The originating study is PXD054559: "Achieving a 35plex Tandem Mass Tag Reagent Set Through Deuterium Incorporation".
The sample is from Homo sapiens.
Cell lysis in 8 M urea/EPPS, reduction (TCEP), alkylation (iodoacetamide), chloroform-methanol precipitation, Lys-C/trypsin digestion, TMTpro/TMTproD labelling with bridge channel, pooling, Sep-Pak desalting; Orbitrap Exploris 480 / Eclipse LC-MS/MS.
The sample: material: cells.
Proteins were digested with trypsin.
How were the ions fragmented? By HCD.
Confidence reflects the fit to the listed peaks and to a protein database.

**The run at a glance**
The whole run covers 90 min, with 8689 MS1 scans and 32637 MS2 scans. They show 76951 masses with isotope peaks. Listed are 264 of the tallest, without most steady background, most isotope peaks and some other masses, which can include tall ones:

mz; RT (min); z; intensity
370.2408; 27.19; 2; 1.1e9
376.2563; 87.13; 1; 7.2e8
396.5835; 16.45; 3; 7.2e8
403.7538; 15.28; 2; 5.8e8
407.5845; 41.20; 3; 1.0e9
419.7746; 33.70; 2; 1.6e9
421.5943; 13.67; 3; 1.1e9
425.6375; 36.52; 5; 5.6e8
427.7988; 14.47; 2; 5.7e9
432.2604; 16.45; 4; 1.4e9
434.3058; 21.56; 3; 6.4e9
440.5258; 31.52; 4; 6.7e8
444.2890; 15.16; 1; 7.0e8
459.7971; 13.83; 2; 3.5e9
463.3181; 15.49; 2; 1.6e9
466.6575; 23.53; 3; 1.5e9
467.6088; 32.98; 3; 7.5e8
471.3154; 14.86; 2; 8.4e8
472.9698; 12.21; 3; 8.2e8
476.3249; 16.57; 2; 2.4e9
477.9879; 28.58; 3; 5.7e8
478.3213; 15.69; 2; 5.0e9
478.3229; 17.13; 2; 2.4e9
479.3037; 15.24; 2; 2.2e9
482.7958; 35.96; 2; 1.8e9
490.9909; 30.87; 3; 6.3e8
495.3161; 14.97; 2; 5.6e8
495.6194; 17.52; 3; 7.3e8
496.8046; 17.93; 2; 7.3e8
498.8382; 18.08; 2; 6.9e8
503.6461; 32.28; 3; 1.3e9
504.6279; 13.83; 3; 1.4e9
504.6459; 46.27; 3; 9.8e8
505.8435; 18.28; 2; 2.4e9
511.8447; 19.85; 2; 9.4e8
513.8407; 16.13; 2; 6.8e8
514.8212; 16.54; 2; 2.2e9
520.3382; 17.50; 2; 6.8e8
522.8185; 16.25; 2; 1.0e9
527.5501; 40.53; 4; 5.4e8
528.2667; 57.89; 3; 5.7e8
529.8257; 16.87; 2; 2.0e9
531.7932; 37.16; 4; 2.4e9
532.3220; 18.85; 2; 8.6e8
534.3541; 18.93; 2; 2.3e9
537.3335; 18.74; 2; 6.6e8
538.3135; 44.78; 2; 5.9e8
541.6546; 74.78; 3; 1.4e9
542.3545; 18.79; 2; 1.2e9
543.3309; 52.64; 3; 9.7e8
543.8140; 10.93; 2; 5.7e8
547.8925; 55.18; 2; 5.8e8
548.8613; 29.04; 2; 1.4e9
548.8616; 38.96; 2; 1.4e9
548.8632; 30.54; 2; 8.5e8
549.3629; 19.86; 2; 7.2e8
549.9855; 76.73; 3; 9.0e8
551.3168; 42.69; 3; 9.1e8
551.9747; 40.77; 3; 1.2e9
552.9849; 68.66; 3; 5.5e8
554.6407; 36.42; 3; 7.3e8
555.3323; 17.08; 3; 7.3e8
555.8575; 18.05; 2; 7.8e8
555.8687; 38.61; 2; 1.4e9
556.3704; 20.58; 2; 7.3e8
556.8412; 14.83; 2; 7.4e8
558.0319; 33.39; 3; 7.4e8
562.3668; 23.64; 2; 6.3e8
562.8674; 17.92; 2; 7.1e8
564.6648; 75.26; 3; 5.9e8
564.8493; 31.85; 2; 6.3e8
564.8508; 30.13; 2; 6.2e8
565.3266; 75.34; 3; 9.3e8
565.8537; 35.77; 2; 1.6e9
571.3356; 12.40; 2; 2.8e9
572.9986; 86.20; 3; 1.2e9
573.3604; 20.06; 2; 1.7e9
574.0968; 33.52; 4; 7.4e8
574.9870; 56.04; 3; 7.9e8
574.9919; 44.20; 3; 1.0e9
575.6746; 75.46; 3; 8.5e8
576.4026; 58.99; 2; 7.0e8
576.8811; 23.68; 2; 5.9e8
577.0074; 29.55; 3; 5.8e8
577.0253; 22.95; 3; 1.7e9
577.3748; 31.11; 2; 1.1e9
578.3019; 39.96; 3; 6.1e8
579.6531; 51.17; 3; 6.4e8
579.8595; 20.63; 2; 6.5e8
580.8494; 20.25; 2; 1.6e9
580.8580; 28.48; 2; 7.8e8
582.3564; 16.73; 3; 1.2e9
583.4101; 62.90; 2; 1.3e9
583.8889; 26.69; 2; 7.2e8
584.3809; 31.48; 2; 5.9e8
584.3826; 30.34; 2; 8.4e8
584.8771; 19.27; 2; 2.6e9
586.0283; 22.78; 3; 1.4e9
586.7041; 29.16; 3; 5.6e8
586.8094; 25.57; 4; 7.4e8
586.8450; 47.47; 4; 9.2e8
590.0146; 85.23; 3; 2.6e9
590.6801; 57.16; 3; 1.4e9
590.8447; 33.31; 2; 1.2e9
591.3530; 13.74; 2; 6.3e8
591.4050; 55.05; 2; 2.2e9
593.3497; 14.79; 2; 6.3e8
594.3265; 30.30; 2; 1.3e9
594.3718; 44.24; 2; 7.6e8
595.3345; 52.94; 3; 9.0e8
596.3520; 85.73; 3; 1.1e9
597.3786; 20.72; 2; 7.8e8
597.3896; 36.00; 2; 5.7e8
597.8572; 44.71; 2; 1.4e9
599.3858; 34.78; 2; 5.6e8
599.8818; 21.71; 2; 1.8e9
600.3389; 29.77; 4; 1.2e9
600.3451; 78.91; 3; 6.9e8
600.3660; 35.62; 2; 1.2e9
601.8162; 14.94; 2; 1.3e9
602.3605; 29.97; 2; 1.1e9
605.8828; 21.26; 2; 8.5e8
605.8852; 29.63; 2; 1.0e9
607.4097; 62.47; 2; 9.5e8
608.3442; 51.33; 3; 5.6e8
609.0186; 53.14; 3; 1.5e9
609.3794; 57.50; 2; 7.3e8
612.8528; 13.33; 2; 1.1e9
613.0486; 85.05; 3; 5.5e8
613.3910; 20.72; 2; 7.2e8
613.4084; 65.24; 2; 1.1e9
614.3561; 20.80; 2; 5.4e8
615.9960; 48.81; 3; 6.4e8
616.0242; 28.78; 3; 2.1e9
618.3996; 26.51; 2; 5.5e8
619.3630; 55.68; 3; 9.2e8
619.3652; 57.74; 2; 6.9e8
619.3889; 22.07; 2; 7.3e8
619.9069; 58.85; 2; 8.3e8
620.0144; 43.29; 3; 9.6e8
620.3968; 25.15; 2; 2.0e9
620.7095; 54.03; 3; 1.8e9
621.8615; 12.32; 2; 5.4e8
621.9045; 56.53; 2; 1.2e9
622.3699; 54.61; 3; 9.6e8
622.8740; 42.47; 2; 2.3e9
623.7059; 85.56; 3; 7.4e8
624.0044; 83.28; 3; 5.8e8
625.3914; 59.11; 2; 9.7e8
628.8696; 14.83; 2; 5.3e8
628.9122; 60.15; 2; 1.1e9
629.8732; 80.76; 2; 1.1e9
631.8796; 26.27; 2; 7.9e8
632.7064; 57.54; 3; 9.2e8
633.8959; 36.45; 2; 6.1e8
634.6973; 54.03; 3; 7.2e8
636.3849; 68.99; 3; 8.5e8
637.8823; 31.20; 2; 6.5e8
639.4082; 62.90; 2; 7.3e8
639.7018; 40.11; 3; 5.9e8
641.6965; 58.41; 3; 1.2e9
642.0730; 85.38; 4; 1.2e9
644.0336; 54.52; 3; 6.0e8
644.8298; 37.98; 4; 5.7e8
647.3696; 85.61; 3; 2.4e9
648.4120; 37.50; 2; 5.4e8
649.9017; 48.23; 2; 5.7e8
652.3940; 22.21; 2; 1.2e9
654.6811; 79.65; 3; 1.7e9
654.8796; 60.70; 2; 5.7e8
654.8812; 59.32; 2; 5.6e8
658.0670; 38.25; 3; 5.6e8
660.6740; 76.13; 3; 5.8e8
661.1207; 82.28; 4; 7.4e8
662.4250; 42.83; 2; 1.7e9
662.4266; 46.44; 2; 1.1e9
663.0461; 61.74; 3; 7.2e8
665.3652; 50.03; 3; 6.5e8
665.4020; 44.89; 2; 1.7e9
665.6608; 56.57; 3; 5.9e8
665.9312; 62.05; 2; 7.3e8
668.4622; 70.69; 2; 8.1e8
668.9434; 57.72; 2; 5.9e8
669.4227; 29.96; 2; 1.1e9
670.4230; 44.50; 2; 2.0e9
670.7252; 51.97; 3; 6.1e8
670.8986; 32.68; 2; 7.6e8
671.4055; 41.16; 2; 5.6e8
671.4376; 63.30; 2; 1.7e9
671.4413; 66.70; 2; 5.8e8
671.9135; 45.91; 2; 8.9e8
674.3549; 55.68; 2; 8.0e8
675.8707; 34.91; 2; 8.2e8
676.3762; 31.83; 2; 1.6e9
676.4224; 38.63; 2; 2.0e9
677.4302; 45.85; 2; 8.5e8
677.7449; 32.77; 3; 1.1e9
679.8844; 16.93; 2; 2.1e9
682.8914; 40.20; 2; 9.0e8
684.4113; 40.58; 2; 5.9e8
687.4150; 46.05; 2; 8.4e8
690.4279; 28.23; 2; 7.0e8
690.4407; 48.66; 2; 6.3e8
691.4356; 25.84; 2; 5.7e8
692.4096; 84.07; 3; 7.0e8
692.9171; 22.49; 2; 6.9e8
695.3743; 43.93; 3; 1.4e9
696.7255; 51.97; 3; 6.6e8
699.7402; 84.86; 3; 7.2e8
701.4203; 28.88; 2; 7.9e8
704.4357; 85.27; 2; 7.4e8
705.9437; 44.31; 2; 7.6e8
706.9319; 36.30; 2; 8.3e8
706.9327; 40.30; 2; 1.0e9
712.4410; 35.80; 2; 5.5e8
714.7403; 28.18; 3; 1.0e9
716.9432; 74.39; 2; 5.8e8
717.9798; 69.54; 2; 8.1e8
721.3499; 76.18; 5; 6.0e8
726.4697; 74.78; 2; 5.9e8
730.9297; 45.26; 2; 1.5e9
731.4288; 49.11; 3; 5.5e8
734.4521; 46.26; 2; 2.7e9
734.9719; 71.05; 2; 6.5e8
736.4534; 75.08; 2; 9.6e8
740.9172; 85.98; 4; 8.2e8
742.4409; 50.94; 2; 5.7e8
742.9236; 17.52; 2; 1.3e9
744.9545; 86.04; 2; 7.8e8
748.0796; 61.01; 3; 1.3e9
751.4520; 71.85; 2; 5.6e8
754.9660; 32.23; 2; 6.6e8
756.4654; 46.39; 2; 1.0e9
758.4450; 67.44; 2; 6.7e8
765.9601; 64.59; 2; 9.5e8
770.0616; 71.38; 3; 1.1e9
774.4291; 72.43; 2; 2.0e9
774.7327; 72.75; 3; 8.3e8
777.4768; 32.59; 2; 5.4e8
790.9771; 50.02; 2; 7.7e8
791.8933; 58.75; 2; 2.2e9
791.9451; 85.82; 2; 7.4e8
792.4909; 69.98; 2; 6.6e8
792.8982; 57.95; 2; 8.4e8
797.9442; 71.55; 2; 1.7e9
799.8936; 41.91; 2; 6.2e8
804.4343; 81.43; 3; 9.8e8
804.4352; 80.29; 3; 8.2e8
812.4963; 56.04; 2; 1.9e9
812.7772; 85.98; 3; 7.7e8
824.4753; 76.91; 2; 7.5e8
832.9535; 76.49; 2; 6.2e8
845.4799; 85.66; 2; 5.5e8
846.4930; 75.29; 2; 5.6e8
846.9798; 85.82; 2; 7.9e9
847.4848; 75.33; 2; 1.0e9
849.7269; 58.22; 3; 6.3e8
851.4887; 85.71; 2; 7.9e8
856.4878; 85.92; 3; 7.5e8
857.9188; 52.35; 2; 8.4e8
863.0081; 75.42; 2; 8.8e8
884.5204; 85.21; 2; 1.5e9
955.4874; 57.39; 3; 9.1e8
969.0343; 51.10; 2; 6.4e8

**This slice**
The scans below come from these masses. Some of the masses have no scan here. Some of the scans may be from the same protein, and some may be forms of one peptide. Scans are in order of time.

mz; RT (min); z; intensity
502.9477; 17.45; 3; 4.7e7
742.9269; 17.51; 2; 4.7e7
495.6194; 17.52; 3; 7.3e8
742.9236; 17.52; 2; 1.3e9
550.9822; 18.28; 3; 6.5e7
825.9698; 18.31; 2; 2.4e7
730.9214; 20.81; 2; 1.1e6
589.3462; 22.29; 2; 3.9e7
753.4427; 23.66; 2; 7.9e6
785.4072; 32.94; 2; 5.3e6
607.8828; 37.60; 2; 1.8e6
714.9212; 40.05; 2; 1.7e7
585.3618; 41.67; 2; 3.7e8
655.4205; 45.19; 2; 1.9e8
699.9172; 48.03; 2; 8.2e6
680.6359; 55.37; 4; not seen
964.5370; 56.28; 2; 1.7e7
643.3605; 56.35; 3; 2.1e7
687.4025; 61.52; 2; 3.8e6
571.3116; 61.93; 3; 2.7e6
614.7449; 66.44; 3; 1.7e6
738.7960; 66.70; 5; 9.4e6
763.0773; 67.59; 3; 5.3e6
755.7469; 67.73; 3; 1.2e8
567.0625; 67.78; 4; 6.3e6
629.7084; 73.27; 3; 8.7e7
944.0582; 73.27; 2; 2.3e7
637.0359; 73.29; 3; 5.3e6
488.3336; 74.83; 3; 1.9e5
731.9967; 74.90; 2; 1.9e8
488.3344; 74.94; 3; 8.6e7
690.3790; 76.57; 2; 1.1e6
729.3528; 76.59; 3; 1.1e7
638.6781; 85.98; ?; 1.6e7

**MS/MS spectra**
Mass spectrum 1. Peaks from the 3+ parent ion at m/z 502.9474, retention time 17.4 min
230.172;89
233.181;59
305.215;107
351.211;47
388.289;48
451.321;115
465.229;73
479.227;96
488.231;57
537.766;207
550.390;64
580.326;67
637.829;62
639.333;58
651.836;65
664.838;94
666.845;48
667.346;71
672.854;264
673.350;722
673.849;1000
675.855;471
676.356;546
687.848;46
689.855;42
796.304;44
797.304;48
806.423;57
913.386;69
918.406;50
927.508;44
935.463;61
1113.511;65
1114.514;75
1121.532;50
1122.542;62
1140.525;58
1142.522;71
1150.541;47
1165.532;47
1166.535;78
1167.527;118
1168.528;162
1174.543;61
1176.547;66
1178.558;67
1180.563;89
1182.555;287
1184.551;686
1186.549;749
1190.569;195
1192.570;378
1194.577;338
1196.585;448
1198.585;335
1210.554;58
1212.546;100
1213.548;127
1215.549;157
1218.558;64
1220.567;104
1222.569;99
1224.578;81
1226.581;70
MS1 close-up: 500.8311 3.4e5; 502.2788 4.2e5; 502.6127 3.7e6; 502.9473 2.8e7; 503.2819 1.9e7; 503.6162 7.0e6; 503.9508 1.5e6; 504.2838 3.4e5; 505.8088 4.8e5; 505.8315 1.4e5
Ion assignments: 451.321 is y1+ | 305.215 is cleaved tag | 580.326 is b3+ | 550.390 is y2+ | 806.423 is b5+ | 351.211 is y3++ | 927.508 is y5+
Proposed sequence: [TMTpro]-SSTPEEVK[TMTpro] with a sodium ion in place of a proton (+21.982 Da); the site is not settled (30%)

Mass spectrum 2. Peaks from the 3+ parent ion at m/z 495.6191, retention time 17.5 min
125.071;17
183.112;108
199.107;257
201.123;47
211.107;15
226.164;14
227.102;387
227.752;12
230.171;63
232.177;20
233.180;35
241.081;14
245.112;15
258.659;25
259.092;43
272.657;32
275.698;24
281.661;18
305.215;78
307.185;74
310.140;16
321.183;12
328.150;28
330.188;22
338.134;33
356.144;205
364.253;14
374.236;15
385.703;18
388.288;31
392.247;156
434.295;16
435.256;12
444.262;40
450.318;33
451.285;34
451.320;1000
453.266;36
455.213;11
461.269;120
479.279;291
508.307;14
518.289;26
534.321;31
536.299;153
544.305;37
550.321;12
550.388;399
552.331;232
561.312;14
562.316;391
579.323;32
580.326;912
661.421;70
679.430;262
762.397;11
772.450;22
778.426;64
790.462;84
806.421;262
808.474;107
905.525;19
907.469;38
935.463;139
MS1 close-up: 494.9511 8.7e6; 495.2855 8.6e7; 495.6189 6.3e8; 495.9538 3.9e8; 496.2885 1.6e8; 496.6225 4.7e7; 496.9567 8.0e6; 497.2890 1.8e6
Ion assignments: 451.320 is y1+ | 580.326 is b3+ | 550.388 is y2+ | 562.316 is b3-H2O+ | 227.102 is int. PE | 479.279 is b2+ | 679.430 is y3+ | 806.421 is b5+ | 199.107 is int. TP | 552.331 is a3+ | 356.144 is int. PEE | 392.247 is b1+ | 935.463 is b6+ | 461.269 is b2-H2O+ | 808.474 is y4+ | 790.462 is y4-H2O+ | 305.215 is cleaved tag | 661.421 is y3-H2O+ | 778.426 is a5+ | 259.092 is int. EE | 444.262 is y5-H2O++ | 907.469 is a6+ | 453.266 is y5++ | 451.285 is a2+ | 338.134 is int. PEE-H2O | 328.150 is int. TPE | 275.698 is y2++ | 905.525 is y5+ | 310.140 is int. TPE-H2O | 434.295 is y1-NH3+ | 364.253 is a1+ | 226.164 is y1++ | 241.081 is int. EE-H2O | 455.213 is int. PEEV
Proposed sequence: [TMTpro]-SSTPEEVK[TMTpro] (99%)

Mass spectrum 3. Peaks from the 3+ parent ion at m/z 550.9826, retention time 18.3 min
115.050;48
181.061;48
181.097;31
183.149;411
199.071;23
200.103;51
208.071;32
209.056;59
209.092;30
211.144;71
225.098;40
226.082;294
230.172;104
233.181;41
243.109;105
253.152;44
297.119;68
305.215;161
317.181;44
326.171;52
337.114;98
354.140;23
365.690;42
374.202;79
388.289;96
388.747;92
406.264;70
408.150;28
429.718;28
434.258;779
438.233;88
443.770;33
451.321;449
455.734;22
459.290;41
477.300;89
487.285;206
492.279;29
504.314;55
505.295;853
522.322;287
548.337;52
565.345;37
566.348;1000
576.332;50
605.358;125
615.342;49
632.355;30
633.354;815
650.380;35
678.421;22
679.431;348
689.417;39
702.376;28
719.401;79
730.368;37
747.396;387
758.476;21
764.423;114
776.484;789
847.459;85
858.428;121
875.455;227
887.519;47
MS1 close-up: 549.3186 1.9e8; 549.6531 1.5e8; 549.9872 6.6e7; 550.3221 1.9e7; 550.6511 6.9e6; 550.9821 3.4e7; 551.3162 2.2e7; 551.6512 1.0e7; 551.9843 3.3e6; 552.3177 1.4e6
Ion assignments: 566.348 is y2+ | 505.295 is b2+ | 633.354 is b3+ | 776.484 is y4+ | 434.258 is b1+ | 451.321 is y1+ | 183.149 is int. PI-CO | 747.396 is b4+ | 679.431 is y3+ | 875.455 is b5+ | 487.285 is b2-H2O+ | 305.215 is cleaved tag | 605.358 is a3+ | 858.428 is b5-NH3+ | 243.109 is int. QN | 388.747 is y4++ | 477.300 is a2+ | 847.459 is a5+ | 719.401 is a4+ | 211.144 is int. PI | 406.264 is a1+ | 548.337 is y2-H2O+ | 326.171 is int. PID | 200.103 is int. AQ | 615.342 is b3-H2O+ | 887.519 is y5-NH3+ | 730.368 is b4-NH3+ | 443.770 is y5-H2O++ | 758.476 is y4-H2O+
Proposed sequence: [TMTpro]-EAQNQPIDK[TMTpro] (99%)

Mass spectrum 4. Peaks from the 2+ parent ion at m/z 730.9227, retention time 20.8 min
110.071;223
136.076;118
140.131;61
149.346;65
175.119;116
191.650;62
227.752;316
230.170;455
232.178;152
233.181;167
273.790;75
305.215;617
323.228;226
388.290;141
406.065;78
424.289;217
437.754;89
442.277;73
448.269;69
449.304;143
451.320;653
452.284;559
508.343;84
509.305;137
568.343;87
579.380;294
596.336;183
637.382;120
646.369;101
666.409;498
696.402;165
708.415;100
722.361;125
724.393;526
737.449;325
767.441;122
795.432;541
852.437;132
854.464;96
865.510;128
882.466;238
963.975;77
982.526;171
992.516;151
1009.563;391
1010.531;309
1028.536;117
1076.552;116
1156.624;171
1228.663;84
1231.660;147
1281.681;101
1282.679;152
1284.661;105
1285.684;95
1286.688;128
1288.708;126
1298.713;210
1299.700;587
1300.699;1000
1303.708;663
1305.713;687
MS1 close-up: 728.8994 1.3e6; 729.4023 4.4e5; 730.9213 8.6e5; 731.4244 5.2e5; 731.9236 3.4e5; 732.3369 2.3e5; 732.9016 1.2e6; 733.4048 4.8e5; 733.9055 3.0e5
Ion assignments: 451.320 is y1+ | 305.215 is cleaved tag | 452.284 is b1+ | 795.432 is b5+ | 724.393 is b4+ | 666.409 is y3+ | 1009.563 is y7+ | 737.449 is y4+ | 1010.531 is b7+ | 579.380 is y2+ | 882.466 is b6+ | 424.289 is a1+ | 596.336 is b3+ | 982.526 is a7+ | 696.402 is a4+ | 992.516 is b7-H2O+ | 509.305 is b2+ | 865.510 is y5+ | 767.441 is a5+ | 568.343 is a3+
Proposed sequence: [TMTpro]-FGSQASQK[TMTpro] (99%)

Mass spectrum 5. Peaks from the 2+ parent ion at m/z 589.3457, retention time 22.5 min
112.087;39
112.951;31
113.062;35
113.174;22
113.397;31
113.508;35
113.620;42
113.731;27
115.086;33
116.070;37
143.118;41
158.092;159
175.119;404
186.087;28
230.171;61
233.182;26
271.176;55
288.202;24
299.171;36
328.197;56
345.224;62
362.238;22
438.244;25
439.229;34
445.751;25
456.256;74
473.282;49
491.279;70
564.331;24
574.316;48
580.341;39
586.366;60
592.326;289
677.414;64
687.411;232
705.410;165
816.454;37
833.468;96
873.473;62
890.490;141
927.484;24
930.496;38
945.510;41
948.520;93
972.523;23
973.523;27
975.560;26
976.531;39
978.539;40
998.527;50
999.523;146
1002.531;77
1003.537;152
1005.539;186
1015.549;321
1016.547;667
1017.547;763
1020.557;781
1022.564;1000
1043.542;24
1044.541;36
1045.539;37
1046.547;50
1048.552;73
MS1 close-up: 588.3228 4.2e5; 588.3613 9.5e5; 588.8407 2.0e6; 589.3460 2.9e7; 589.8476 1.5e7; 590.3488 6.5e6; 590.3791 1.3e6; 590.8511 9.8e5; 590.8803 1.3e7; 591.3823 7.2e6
Ion assignments: 175.119 is y1+ | 592.326 is b3+ | 687.411 is y6+ | 705.410 is b4+ | 158.092 is y1-NH3+ | 890.490 is b6+ | 833.468 is b5+ | 456.256 is y4-NH3+ | 491.279 is b2+ | 677.414 is a4+ | 345.224 is y3+ | 586.366 is y5+ | 328.197 is y3-NH3+ | 271.176 is y2-NH3+ | 473.282 is y4+ | 574.316 is b3-H2O+ | 112.087 is immonium R-NH3 | 580.341 is prec-H2O++ | 816.454 is y7+ | 299.171 is int. IQG | 288.202 is y2+ | 564.331 is a3+ | 362.238 is b1+
Proposed sequence: [TMTpro]-GETIQGLR (99%)

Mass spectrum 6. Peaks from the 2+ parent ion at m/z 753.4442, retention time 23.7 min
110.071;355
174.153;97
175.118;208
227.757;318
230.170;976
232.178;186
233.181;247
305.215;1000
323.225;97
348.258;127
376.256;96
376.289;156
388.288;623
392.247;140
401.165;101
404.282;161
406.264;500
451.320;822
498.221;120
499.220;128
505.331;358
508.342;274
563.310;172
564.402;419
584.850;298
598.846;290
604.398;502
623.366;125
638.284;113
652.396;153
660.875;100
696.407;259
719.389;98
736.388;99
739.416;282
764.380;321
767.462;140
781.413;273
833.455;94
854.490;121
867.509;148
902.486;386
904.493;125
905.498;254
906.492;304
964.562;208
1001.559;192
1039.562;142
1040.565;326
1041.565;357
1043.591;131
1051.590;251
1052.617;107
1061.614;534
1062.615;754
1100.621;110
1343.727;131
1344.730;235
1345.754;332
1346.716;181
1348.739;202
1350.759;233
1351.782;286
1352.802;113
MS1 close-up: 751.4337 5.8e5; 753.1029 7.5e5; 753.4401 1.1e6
Ion assignments: 305.215 is cleaved tag | 451.320 is y1+ | 604.398 is b3+ | 406.264 is b1+ | 902.486 is y5+ | 505.331 is b2+ | 739.416 is y4+ | 1001.559 is y6+ | 652.396 is y3+ | 767.462 is b4+ | 854.490 is b5+ | 1100.621 is y7+
Proposed sequence: [TMTpro]-TVVYSSNK[TMTpro] (99%)

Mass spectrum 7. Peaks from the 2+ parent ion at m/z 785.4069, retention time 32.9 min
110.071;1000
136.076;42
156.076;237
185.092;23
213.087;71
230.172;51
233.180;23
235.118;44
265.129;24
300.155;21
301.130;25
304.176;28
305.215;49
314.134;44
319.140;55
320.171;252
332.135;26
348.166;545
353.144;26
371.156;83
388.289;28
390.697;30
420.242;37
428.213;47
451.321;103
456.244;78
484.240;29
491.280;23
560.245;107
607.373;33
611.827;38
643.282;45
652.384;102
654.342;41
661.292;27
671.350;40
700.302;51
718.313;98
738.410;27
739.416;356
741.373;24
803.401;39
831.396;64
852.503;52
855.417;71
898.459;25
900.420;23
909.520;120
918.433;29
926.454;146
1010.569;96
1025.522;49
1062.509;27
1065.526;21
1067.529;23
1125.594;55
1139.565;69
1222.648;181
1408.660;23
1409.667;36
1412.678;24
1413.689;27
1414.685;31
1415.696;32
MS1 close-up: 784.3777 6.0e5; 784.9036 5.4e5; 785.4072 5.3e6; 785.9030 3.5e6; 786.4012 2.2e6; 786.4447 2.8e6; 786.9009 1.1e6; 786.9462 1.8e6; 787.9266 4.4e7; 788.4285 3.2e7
Ion assignments: -
Proposed sequence: unassigned

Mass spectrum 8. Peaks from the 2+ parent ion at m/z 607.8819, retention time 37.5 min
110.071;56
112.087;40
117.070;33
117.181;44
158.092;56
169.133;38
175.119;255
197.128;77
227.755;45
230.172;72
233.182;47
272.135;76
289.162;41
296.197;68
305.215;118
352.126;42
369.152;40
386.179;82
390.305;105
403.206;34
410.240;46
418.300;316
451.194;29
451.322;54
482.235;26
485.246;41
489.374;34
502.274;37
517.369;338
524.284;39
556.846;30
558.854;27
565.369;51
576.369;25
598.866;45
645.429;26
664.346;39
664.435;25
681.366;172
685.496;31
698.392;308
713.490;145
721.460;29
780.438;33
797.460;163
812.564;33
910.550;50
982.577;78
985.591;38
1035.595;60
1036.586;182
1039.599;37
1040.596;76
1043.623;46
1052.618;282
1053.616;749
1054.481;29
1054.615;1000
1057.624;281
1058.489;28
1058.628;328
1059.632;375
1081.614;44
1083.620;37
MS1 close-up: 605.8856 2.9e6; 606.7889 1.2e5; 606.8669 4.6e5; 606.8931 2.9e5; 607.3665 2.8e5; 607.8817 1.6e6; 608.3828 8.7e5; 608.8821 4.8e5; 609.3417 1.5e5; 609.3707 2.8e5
Ion assignments: 517.369 is b2+ | 418.300 is b1+ | 698.392 is y6+ | 175.119 is y1+ | 681.366 is y6-NH3+ | 797.460 is y7+ | 713.490 is b4+ | 305.215 is cleaved tag | 390.305 is a1+ | 386.179 is y3-NH3+ | 272.135 is y2-NH3+ | 296.197 is int. VPV | 158.092 is y1-NH3+ | 410.240 is int. PVVN | 289.162 is y2+ | 485.246 is y4-NH3+ | 112.087 is immonium R-NH3 | 524.284 is int. PVVNN | 502.274 is y4+ | 403.206 is y3+ | 489.374 is a2+ | 780.438 is y7-NH3+ | 812.564 is b5+ | 685.496 is a4+
Proposed sequence: [TMTpro]-LVPVVNNR (99%)

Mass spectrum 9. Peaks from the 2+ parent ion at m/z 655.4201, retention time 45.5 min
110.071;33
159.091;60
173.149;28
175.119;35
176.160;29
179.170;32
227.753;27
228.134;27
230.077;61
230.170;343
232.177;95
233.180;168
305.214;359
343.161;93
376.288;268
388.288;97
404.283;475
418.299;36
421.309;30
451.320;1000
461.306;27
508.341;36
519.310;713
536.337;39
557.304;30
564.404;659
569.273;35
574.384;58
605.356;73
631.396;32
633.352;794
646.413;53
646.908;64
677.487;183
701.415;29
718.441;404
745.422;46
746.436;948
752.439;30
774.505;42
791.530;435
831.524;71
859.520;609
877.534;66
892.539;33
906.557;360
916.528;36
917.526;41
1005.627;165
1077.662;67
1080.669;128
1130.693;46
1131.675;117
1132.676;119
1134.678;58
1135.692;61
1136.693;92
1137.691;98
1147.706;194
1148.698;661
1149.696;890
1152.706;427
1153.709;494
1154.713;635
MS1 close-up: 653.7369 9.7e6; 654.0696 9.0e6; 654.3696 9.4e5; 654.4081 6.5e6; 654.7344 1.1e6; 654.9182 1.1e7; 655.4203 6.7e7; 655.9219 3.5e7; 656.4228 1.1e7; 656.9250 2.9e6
Ion assignments: 451.320 is y1+ | 859.520 is b6+ | 404.283 is b1+ | 718.441 is y4-H2O+ | 906.557 is y6+ | 305.214 is cleaved tag | 376.288 is a1+ | 343.161 is int. GEVG | 831.524 is a6+ | 646.908 is prec-NH3++ | 574.384 is b3+ | 646.413 is prec-H2O++ | 508.341 is y2+
Proposed sequence: [TMTpro]-VLGEVGK[TMTpro] (55%)

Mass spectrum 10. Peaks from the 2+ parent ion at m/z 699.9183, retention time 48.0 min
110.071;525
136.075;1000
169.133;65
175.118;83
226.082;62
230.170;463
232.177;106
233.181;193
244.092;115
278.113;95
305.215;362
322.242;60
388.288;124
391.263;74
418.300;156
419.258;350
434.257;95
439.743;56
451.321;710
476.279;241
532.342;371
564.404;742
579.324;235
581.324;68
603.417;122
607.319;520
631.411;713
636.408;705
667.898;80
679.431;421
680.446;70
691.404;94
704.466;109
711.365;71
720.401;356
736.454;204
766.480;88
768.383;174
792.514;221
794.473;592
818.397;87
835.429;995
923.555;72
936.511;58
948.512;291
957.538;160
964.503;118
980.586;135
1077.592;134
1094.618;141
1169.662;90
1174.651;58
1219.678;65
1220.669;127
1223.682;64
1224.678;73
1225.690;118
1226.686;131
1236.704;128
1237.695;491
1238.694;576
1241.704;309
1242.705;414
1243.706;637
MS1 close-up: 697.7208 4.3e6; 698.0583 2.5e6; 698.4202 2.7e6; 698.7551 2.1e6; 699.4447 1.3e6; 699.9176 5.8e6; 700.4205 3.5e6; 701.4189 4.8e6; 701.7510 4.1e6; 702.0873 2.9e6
Ion assignments: 835.429 is b5+ | 564.404 is y2+ | 451.321 is y1+ | 607.319 is b3+ | 679.431 is y3+ | 305.215 is cleaved tag | 720.401 is b4+ | 419.258 is b1+ | 948.512 is b6+ | 476.279 is b2+ | 579.324 is a3+ | 792.514 is y4+ | 691.404 is prec-NH3++ | 818.397 is b5-NH3+ | 391.263 is a1+ | 923.555 is y5+
Proposed sequence: [TMTpro]-NGMIDLK[TMTpro] (99%)

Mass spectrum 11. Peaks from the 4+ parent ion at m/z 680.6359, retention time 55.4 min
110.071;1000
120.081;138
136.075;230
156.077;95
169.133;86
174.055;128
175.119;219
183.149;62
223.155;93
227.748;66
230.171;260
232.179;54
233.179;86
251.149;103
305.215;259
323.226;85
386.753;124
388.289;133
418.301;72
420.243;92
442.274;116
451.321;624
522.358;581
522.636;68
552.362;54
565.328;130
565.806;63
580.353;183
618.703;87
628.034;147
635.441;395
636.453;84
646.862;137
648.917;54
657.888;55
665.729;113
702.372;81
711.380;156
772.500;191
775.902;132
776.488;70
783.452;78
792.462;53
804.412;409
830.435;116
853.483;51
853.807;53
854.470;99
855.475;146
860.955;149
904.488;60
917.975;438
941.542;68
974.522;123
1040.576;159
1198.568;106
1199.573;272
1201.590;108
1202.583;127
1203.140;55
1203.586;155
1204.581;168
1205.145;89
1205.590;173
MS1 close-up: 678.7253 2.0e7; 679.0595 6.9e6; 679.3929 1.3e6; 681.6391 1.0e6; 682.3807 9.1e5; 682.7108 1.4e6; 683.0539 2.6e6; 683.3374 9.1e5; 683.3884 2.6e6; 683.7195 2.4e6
Ion assignments: 110.071 is immonium H | 451.321 is y1+ | 522.358 is y2+ | 917.975 is b10++ | 804.412 is b8++ | 635.441 is y3+ | 305.215 is cleaved tag | 136.075 is immonium Y | 772.500 is y4+ | 711.380 is b6++ | 860.955 is b9++ | 646.862 is b5++ | 775.902 is b7++ | 565.328 is b4++ | 386.753 is y4++ | 974.522 is b11++ | 251.149 is int. IH | 223.155 is int. IH-CO | 420.243 is b1+ | 702.372 is b6-H2O++
Proposed sequence: [TMTpro]-DYNK[TMTpro]YEEGINIHLAK[TMTpro] (99%)

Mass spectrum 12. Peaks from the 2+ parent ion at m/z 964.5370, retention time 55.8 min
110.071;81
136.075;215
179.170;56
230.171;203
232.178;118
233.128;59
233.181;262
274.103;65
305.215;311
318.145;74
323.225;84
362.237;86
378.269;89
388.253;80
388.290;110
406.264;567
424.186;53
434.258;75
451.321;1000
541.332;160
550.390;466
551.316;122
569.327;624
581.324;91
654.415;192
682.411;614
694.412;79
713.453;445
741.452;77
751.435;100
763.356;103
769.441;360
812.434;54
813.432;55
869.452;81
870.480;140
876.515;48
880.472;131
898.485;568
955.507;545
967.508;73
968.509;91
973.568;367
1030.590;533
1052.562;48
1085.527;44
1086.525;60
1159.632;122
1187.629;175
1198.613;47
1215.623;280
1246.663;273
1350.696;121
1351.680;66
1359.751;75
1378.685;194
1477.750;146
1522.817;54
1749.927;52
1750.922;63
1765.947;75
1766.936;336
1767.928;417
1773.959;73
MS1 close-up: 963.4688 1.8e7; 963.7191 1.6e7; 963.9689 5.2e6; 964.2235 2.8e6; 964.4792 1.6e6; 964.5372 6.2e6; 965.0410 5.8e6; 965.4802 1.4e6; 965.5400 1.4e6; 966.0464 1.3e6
Ion assignments: 451.321 is y1+ | 569.327 is b2+ | 682.411 is b3+ | 898.485 is b5+ | 406.264 is b1+ | 955.507 is b6+ | 1030.590 is y6+ | 550.390 is y2+ | 713.453 is y3+ | 973.568 is y5+ | 769.441 is b4+ | 305.215 is cleaved tag | 1215.623 is b8+ | 1246.663 is y8+ | 136.075 is immonium Y | 1378.685 is b9+ | 654.415 is a3+ | 1187.629 is a8+ | 541.332 is a2+ | 1477.750 is b10+ | 880.472 is b5-H2O+ | 551.316 is b2-H2O+ | 1159.632 is y7+ | 1350.696 is a9+ | 751.435 is b4-H2O+ | 378.269 is a1+ | 741.452 is a4+ | 1359.751 is y9+ | 318.145 is int. GPY | 274.103 is int. SEG | 1522.817 is y10+ | 424.186 is int. PYY | 876.515 is y4+ | 1052.562 is b7+
Proposed sequence: [TMTpro]-TYLSEGPYYVK[TMTpro] (99%)

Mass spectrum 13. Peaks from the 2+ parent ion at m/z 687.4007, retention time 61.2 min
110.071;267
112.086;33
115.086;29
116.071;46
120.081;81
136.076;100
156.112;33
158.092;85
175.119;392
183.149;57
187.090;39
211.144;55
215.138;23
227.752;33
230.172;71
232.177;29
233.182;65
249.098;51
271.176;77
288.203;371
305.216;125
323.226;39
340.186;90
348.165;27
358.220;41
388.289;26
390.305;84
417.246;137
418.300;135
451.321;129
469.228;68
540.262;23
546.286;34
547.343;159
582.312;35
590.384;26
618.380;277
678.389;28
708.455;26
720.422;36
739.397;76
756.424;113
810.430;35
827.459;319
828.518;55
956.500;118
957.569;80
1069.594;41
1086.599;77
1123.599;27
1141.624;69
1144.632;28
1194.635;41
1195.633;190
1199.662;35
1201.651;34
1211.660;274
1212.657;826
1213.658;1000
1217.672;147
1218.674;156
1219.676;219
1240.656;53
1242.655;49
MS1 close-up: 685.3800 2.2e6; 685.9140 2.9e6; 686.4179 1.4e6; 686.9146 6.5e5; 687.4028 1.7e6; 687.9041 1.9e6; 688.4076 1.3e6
Ion assignments: 175.119 is y1+ | 288.203 is y2+ | 827.459 is y7+ | 618.380 is b3+ | 547.343 is b2+ | 417.246 is y3+ | 418.300 is b1+ | 305.216 is cleaved tag | 956.500 is y8+ | 756.424 is y6+ | 340.186 is int. PLE | 158.092 is y1-NH3+ | 390.305 is a1+ | 957.569 is b6+ | 271.176 is y2-NH3+ | 1086.599 is b7+ | 739.397 is y6-NH3+ | 469.228 is int. PLEE | 828.518 is b5+ | 810.430 is y7-NH3+ | 1199.662 is b8+ | 582.312 is int. PLEEL | 546.286 is y4+ | 112.086 is immonium R-NH3 | 678.389 is prec-H2O++ | 590.384 is a3+
Proposed sequence: [TMTpro]-LEAPLEELR (99%)

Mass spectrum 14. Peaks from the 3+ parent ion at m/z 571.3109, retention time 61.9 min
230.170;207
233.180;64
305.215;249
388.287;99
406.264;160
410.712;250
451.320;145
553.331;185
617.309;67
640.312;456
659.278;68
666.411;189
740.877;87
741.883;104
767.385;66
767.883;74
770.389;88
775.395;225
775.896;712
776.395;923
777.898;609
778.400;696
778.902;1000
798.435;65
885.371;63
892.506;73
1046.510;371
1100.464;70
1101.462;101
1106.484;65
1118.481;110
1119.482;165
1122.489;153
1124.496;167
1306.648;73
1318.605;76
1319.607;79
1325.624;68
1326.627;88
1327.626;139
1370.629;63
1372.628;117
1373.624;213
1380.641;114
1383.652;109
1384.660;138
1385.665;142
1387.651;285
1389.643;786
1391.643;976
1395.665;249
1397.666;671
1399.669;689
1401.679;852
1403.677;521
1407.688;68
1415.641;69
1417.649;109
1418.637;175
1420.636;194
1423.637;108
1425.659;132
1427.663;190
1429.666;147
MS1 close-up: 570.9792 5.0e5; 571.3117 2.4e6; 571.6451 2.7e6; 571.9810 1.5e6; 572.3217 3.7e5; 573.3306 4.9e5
Ion assignments: 1046.510 is y6+ | 410.712 is y4++ | 305.215 is cleaved tag | 666.411 is b3+ | 553.331 is b2+ | 406.264 is b1+ | 451.320 is y1+ | 1306.648 is y8+ | 892.506 is b5+
Proposed sequence: [TMTpro]-TFLPEMSEK[TMTpro] with a sodium ion in place of a proton (+21.982 Da) (unlocalised) (25%)

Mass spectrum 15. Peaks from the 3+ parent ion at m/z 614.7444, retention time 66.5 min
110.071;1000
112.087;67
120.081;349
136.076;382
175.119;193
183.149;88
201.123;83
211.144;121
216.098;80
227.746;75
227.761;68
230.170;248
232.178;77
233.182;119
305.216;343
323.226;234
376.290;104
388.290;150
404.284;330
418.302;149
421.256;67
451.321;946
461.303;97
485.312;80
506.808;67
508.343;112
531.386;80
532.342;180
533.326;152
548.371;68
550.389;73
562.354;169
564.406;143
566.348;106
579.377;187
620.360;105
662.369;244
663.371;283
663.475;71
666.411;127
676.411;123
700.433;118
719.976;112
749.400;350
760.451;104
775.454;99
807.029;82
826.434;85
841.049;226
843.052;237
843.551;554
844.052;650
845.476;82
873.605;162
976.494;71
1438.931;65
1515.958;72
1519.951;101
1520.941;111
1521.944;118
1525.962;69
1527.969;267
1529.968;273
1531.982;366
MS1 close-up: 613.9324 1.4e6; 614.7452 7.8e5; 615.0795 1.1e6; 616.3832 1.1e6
Ion assignments: 451.321 is y1+ | 305.216 is cleaved tag | 404.284 is b1+ | 532.342 is b3+ | 873.605 is y5+ | 564.406 is y2+ | 700.433 is b5+ | 719.976 is y11++ | 376.290 is a1+ | 461.303 is b2+ | 485.312 is b7++ | 663.475 is y3+ | 112.087 is immonium R-NH3 | 1438.931 is y11+
Proposed sequence: [TMTpro]-VGAPALRPLVIK[TMTpro] (99%)

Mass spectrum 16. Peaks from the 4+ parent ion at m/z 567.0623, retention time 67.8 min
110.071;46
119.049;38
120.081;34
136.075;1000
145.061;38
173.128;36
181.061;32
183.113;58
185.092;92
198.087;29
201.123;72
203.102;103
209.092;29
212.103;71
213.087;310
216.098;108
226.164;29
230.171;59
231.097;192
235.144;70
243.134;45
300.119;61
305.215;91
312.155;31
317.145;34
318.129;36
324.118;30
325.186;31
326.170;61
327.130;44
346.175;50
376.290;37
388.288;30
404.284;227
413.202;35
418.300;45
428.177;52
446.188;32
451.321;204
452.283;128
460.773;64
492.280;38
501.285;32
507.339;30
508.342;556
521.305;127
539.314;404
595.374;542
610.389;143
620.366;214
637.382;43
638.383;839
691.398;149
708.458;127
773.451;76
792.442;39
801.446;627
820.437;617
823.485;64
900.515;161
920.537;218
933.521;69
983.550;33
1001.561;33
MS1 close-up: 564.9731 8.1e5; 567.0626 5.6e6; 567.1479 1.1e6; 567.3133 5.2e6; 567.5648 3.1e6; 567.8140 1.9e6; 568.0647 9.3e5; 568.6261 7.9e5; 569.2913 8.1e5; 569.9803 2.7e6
Ion assignments: 136.075 is immonium Y | 638.383 is b3+ | 801.446 is b4+ | 508.342 is y2+ | 595.374 is y3+ | 539.314 is b2+ | 213.087 is int. PD | 920.537 is y6+ | 451.321 is y1+ | 231.097 is int. TE | 900.515 is b5+ | 610.389 is a3+ | 452.283 is b1+ | 708.458 is y4+ | 521.305 is b2-H2O+ | 216.098 is int. SQ | 203.102 is int. TE-CO | 185.092 is int. PD-CO | 305.215 is cleaved tag | 773.451 is a4+ | 201.123 is int. VT | 823.485 is y5+ | 460.773 is y6++ | 326.170 is int. PDL | 300.119 is int. TES-H2O | 183.113 is int. VT-H2O | 428.177 is int. SQPD | 145.061 is int. SG | 318.129 is int. TES | 173.128 is int. VT-CO | 413.202 is int. PDLS | 120.081 is immonium F | 1001.561 is b6+ | 983.550 is b6-H2O+ | 446.188 is int. TESQ | 198.087 is int. SQ-H2O | 226.164 is y1++
Proposed sequence: [TMTpro]-FSVYVTESQPDLSGK[TMTpro] (99%)

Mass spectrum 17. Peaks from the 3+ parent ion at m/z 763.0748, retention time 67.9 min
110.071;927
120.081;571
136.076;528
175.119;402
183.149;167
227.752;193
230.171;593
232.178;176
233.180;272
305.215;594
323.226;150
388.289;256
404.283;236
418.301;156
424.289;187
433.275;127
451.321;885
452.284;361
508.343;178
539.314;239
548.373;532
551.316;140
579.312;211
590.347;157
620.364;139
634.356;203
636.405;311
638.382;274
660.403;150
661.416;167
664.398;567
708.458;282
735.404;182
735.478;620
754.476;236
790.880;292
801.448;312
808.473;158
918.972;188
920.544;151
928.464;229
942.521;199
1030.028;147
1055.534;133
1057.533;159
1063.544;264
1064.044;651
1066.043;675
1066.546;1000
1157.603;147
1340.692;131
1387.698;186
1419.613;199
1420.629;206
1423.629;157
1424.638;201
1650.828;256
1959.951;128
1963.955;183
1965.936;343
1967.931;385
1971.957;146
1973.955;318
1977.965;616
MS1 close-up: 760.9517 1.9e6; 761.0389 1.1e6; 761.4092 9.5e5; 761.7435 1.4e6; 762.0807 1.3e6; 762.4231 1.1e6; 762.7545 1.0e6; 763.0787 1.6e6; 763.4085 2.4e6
Relative to scan 16, the neutral mass is about 21.98 Da heavier. Recurring here: scan 16's b1+, b2+, b3+, b4+, y1+, y2+ and y4+. Shifted by that mass: scan 16's y6+ to 942.521.
Ion assignments: 451.321 is y1+ | 305.215 is cleaved tag | 120.081 is immonium F | 136.076 is immonium Y | 452.284 is b1+ | 801.448 is b4+ | 708.458 is y4+ | 638.382 is b3+ | 539.314 is b2+ | 579.312 is y8++ | 942.521 is y6+ | 424.289 is a1+ | 1387.698 is y10+ | 508.343 is y2+ | 1157.603 is y8+
Proposed sequence: [TMTpro]-FSVYVTESQPDLSGK[TMTpro] with a sodium ion in place of a proton (+21.982 Da); the site is not settled (90%)

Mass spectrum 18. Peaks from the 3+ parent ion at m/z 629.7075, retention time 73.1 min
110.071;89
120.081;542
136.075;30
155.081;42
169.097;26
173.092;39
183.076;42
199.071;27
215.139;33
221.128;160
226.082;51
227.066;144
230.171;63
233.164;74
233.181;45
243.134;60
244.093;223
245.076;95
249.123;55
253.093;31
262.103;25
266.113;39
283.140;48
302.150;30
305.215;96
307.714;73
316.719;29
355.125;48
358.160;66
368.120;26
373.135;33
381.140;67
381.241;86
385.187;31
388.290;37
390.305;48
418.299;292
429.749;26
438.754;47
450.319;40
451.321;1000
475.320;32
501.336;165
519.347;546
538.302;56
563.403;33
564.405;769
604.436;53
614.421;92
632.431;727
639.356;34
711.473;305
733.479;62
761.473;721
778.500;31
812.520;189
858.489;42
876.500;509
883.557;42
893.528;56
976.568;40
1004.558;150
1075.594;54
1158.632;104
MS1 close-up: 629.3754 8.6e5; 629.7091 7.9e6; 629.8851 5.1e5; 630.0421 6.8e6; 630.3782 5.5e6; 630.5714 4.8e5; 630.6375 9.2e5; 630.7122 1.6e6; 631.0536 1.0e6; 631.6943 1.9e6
Ion assignments: 451.321 is y1+ | 564.405 is y2+ | 632.431 is b3+ | 761.473 is b4+ | 519.347 is b2+ | 120.081 is immonium F | 876.500 is b5+ | 711.473 is y3+ | 418.299 is b1+ | 244.093 is int. DQ | 812.520 is y4+ | 501.336 is b2-H2O+ | 221.128 is int. TF-CO | 1004.558 is b6+ | 227.066 is int. ED-H2O | 1158.632 is b8-H2O+ | 305.215 is cleaved tag | 245.076 is int. ED | 614.421 is b3-H2O+ | 358.160 is int. LED | 733.479 is a4+ | 243.134 is int. LE | 249.123 is int. TF | 1075.594 is b7+ | 604.436 is a3+ | 390.305 is a1+ | 355.125 is int. EDQ-H2O | 883.557 is y5+ | 858.489 is b5-H2O+ | 155.081 is int. AT-H2O | 976.568 is a6+ | 173.092 is int. AT | 215.139 is int. TL | 373.135 is int. EDQ
Proposed sequence: [TMTpro]-LTLEDQATFIK[TMTpro] (99%)

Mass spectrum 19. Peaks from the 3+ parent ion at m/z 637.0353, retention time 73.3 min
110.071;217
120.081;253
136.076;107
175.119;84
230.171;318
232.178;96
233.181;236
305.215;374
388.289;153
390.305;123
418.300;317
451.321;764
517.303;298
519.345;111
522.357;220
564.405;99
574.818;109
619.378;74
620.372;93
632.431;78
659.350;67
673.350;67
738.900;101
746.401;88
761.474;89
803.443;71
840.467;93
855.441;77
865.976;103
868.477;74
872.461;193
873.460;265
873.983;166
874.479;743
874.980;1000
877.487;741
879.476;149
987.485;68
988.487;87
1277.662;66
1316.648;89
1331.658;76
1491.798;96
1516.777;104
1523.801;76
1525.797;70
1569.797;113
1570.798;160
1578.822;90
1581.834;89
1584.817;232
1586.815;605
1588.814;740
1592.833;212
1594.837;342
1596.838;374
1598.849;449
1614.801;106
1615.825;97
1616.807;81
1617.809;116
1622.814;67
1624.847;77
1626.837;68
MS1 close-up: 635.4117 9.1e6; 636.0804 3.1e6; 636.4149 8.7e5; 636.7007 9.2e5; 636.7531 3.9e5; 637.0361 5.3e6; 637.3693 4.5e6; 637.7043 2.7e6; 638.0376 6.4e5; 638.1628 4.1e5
Relative to scan 18, this peptide measures about 21.98 Da heavier. Recurring here: scan 18's b1+, b2+, b3+, b4+, y1+ and y2+.
Ion assignments: 451.321 is y1+ | 305.215 is cleaved tag | 418.300 is b1+ | 120.081 is immonium F | 390.305 is a1+ | 519.345 is b2+ | 574.818 is y7++ | 564.405 is y2+ | 1491.798 is y10+ | 761.474 is b4+ | 746.401 is y10++ | 632.431 is b3+ | 1277.662 is y8+
Proposed sequence: [TMTpro]-LTLEDQATFIK[TMTpro] + a sodium ion in place of a proton (+21.982 Da) (site open) (90%)

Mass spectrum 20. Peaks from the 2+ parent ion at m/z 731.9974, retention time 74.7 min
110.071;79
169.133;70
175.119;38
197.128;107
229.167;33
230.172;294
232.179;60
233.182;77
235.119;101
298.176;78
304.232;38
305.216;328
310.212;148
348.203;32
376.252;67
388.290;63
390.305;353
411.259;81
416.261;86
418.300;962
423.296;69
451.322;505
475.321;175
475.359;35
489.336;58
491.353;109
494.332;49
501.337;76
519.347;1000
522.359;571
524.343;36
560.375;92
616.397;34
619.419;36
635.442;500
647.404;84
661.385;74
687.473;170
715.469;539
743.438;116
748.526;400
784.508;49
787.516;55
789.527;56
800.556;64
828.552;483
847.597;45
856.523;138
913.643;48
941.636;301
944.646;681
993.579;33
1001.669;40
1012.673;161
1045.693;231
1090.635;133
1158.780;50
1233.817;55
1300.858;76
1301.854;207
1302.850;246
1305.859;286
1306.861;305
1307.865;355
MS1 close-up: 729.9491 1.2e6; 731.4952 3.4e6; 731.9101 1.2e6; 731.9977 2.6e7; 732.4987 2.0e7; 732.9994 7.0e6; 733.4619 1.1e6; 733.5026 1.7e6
Ion assignments: 519.347 is b2+ | 418.300 is b1+ | 944.646 is y6+ | 522.359 is y2+ | 715.469 is b4+ | 451.322 is y1+ | 635.442 is y3+ | 828.552 is b5+ | 748.526 is y4+ | 390.305 is a1+ | 305.216 is cleaved tag | 941.636 is b6+ | 1045.693 is y7+ | 687.473 is a4+ | 1012.673 is b7+ | 310.212 is int. PVL | 491.353 is a2+ | 197.128 is int. PV | 411.259 is int. TPVL | 298.176 is int. TPV | 501.337 is b2-H2O+ | 169.133 is int. PV-CO | 423.296 is int. PVLL | 800.556 is a5+ | 494.332 is int. PVLLA | 913.643 is a6+ | 847.597 is y5+ | 616.397 is b3+
Proposed sequence: [TMTpro]-LTPVLLAK[TMTpro] (99%)

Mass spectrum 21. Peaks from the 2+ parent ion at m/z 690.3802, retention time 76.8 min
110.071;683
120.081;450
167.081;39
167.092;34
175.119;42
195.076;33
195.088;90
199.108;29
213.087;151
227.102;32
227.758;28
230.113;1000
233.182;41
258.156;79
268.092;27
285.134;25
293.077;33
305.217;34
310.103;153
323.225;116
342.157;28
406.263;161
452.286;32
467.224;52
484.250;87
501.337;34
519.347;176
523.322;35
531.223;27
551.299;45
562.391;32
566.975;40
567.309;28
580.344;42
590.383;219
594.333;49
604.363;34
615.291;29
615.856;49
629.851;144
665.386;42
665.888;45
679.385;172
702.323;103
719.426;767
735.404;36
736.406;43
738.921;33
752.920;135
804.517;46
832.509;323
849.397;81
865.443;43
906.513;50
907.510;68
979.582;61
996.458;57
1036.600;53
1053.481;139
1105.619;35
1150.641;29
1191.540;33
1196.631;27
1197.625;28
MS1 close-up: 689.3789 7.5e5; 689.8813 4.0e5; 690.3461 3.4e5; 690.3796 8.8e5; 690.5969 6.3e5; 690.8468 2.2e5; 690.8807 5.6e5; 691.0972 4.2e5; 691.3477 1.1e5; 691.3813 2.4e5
Ion assignments: 230.113 is y2+ | 719.426 is b4+ | 120.081 is immonium F | 832.509 is b5+ | 590.383 is b3+ | 519.347 is b2+ | 406.263 is b1+ | 213.087 is y2-NH3+ | 979.582 is b6+ | 1036.600 is b7+ | 804.517 is a5+ | 501.337 is b2-H2O+ | 305.217 is cleaved tag | 562.391 is a3+ | 1150.641 is b8+ | 531.223 is y5-NH3+
Proposed sequence: [TMTpro]-TIAEIFGNPN (99%)

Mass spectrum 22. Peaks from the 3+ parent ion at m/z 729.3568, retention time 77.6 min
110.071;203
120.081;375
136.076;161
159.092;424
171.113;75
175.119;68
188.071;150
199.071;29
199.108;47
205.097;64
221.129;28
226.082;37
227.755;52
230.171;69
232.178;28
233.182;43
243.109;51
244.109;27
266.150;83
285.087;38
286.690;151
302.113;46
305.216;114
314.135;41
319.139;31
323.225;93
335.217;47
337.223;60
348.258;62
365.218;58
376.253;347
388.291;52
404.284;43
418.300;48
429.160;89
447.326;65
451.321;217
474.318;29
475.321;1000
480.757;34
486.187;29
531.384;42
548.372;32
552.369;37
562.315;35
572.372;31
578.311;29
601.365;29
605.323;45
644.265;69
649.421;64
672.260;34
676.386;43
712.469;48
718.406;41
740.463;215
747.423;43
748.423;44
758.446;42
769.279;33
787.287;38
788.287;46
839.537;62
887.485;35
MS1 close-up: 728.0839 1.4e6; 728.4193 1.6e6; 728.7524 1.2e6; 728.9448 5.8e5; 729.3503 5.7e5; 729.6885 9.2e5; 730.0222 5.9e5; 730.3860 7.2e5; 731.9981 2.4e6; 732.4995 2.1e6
Ion assignments: 475.321 is b2+ | 159.092 is immonium W | 376.253 is b1+ | 740.463 is b5+ | 305.216 is cleaved tag | 429.160 is int. PTDD | 266.150 is int. PPA | 171.113 is int. AV | 447.326 is a2+ | 205.097 is y1+ | 348.258 is a1+ | 839.537 is b6+ | 365.218 is int. VPPA | 243.109 is int. NQ | 712.469 is a5+ | 199.108 is int. PT | 302.113 is y2-NH3+ | 314.135 is int. PTD | 672.260 is int. PTDDGW | 319.139 is y2+ | 572.372 is b3+ | 486.187 is int. PTDDG | 244.109 is int. GW
Proposed sequence: [TMTpro]-AVPPAVPTDDGWDNQNW (85%)

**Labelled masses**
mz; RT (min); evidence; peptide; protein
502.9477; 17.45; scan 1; [TMTpro]-SSTPEEVK[TMTpro], carrying a sodium ion in place of a proton (+21.982 Da) at an undetermined site (only a guess); CFL1, if the peptide is right
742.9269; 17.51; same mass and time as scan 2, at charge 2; [TMTpro]-SSTPEEVK[TMTpro]; CFL1
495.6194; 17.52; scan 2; [TMTpro]-SSTPEEVK[TMTpro]; CFL1
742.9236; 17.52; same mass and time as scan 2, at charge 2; [TMTpro]-SSTPEEVK[TMTpro]; CFL1
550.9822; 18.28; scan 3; [TMTpro]-EAQNQPIDK[TMTpro]; CSTF3
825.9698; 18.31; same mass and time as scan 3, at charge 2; [TMTpro]-EAQNQPIDK[TMTpro]; CSTF3
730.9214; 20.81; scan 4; [TMTpro]-FGSQASQK[TMTpro]; ARFGAP1
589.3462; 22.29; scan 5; [TMTpro]-GETIQGLR; EIF2B1
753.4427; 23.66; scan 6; [TMTpro]-TVVYSSNK[TMTpro]; WDR82
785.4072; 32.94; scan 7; no label; -
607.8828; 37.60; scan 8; [TMTpro]-LVPVVNNR; DAG1
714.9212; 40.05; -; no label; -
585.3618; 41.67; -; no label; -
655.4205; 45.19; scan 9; [TMTpro]-VLGEVGK[TMTpro] (uncertain); -
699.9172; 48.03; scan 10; [TMTpro]-NGMIDLK[TMTpro]; ATP1B3
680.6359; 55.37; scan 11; [TMTpro]-DYNK[TMTpro]YEEGINIHLAK[TMTpro]; CSTF3
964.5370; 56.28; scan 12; [TMTpro]-TYLSEGPYYVK[TMTpro]; PSMD5
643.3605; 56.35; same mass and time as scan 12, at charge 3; [TMTpro]-TYLSEGPYYVK[TMTpro]; PSMD5
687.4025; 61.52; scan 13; [TMTpro]-LEAPLEELR; PSMD5
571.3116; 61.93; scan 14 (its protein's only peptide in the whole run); [TMTpro]-TFLPEMSEK[TMTpro] with a sodium ion in place of a proton (+21.982 Da); the site is not settled (only a guess); NDUFA10, if the peptide is right (rests on one peptide)
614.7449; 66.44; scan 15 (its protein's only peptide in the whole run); [TMTpro]-VGAPALRPLVIK[TMTpro]; CEBPA (rests on one peptide)
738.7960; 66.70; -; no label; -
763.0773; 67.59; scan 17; [TMTpro]-FSVYVTESQPDLSGK[TMTpro] with a sodium ion in place of a proton (+21.982 Da); the site is not settled; EIF2B1
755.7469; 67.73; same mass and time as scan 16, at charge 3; [TMTpro]-FSVYVTESQPDLSGK[TMTpro]; EIF2B1
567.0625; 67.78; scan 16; [TMTpro]-FSVYVTESQPDLSGK[TMTpro]; EIF2B1
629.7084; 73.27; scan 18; [TMTpro]-LTLEDQATFIK[TMTpro]; DAG1
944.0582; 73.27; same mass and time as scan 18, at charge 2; [TMTpro]-LTLEDQATFIK[TMTpro]; DAG1
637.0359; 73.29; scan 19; [TMTpro]-LTLEDQATFIK[TMTpro] plus a sodium ion in place of a proton (+21.982 Da), site not determined; DAG1
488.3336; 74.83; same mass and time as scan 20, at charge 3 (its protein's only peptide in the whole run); [TMTpro]-LTPVLLAK[TMTpro]; DCTN2 (rests on one peptide)
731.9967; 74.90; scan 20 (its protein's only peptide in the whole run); [TMTpro]-LTPVLLAK[TMTpro]; DCTN2 (rests on one peptide)
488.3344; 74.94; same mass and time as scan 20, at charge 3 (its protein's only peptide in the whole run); [TMTpro]-LTPVLLAK[TMTpro]; DCTN2 (rests on one peptide)
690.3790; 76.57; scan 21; [TMTpro]-TIAEIFGNPN; PSMD5
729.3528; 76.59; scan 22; [TMTpro]-AVPPAVPTDDGWDNQNW; ARFGAP1
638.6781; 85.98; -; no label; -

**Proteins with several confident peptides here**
- Scans 3 and 11: 2 peptides of Cleavage stimulation factor subunit 3 (CSTF3, Q12996). These scans cover residues 41-49 and 189-203 of its 717 residues.
- Scans 4 and 22: 2 peptides of ADP-ribosylation factor GTPase-activating protein 1 (ARFGAP1, Q8N6T3). These scans cover residues 232-239 and 390-406 of its 406 residues.
- Scans 5, 16 and 17: 2 peptides of Translation initiation factor eIF2B subunit alpha (EIF2B1, Q14232). These scans cover residues 39-46 and 148-162 of its 305 residues.
- Scans 8, 18 and 19: 2 peptides of Dystroglycan 1 (DAG1, Q14118). These scans cover residues 227-234 and 783-793 of its 895 residues.
- Scans 12, 13 and 21: 3 peptides of 26S proteasome non-ATPase regulatory subunit 5 (PSMD5, Q16401). These scans cover residues 15-23, 468-477 and 483-493 of its 504 residues.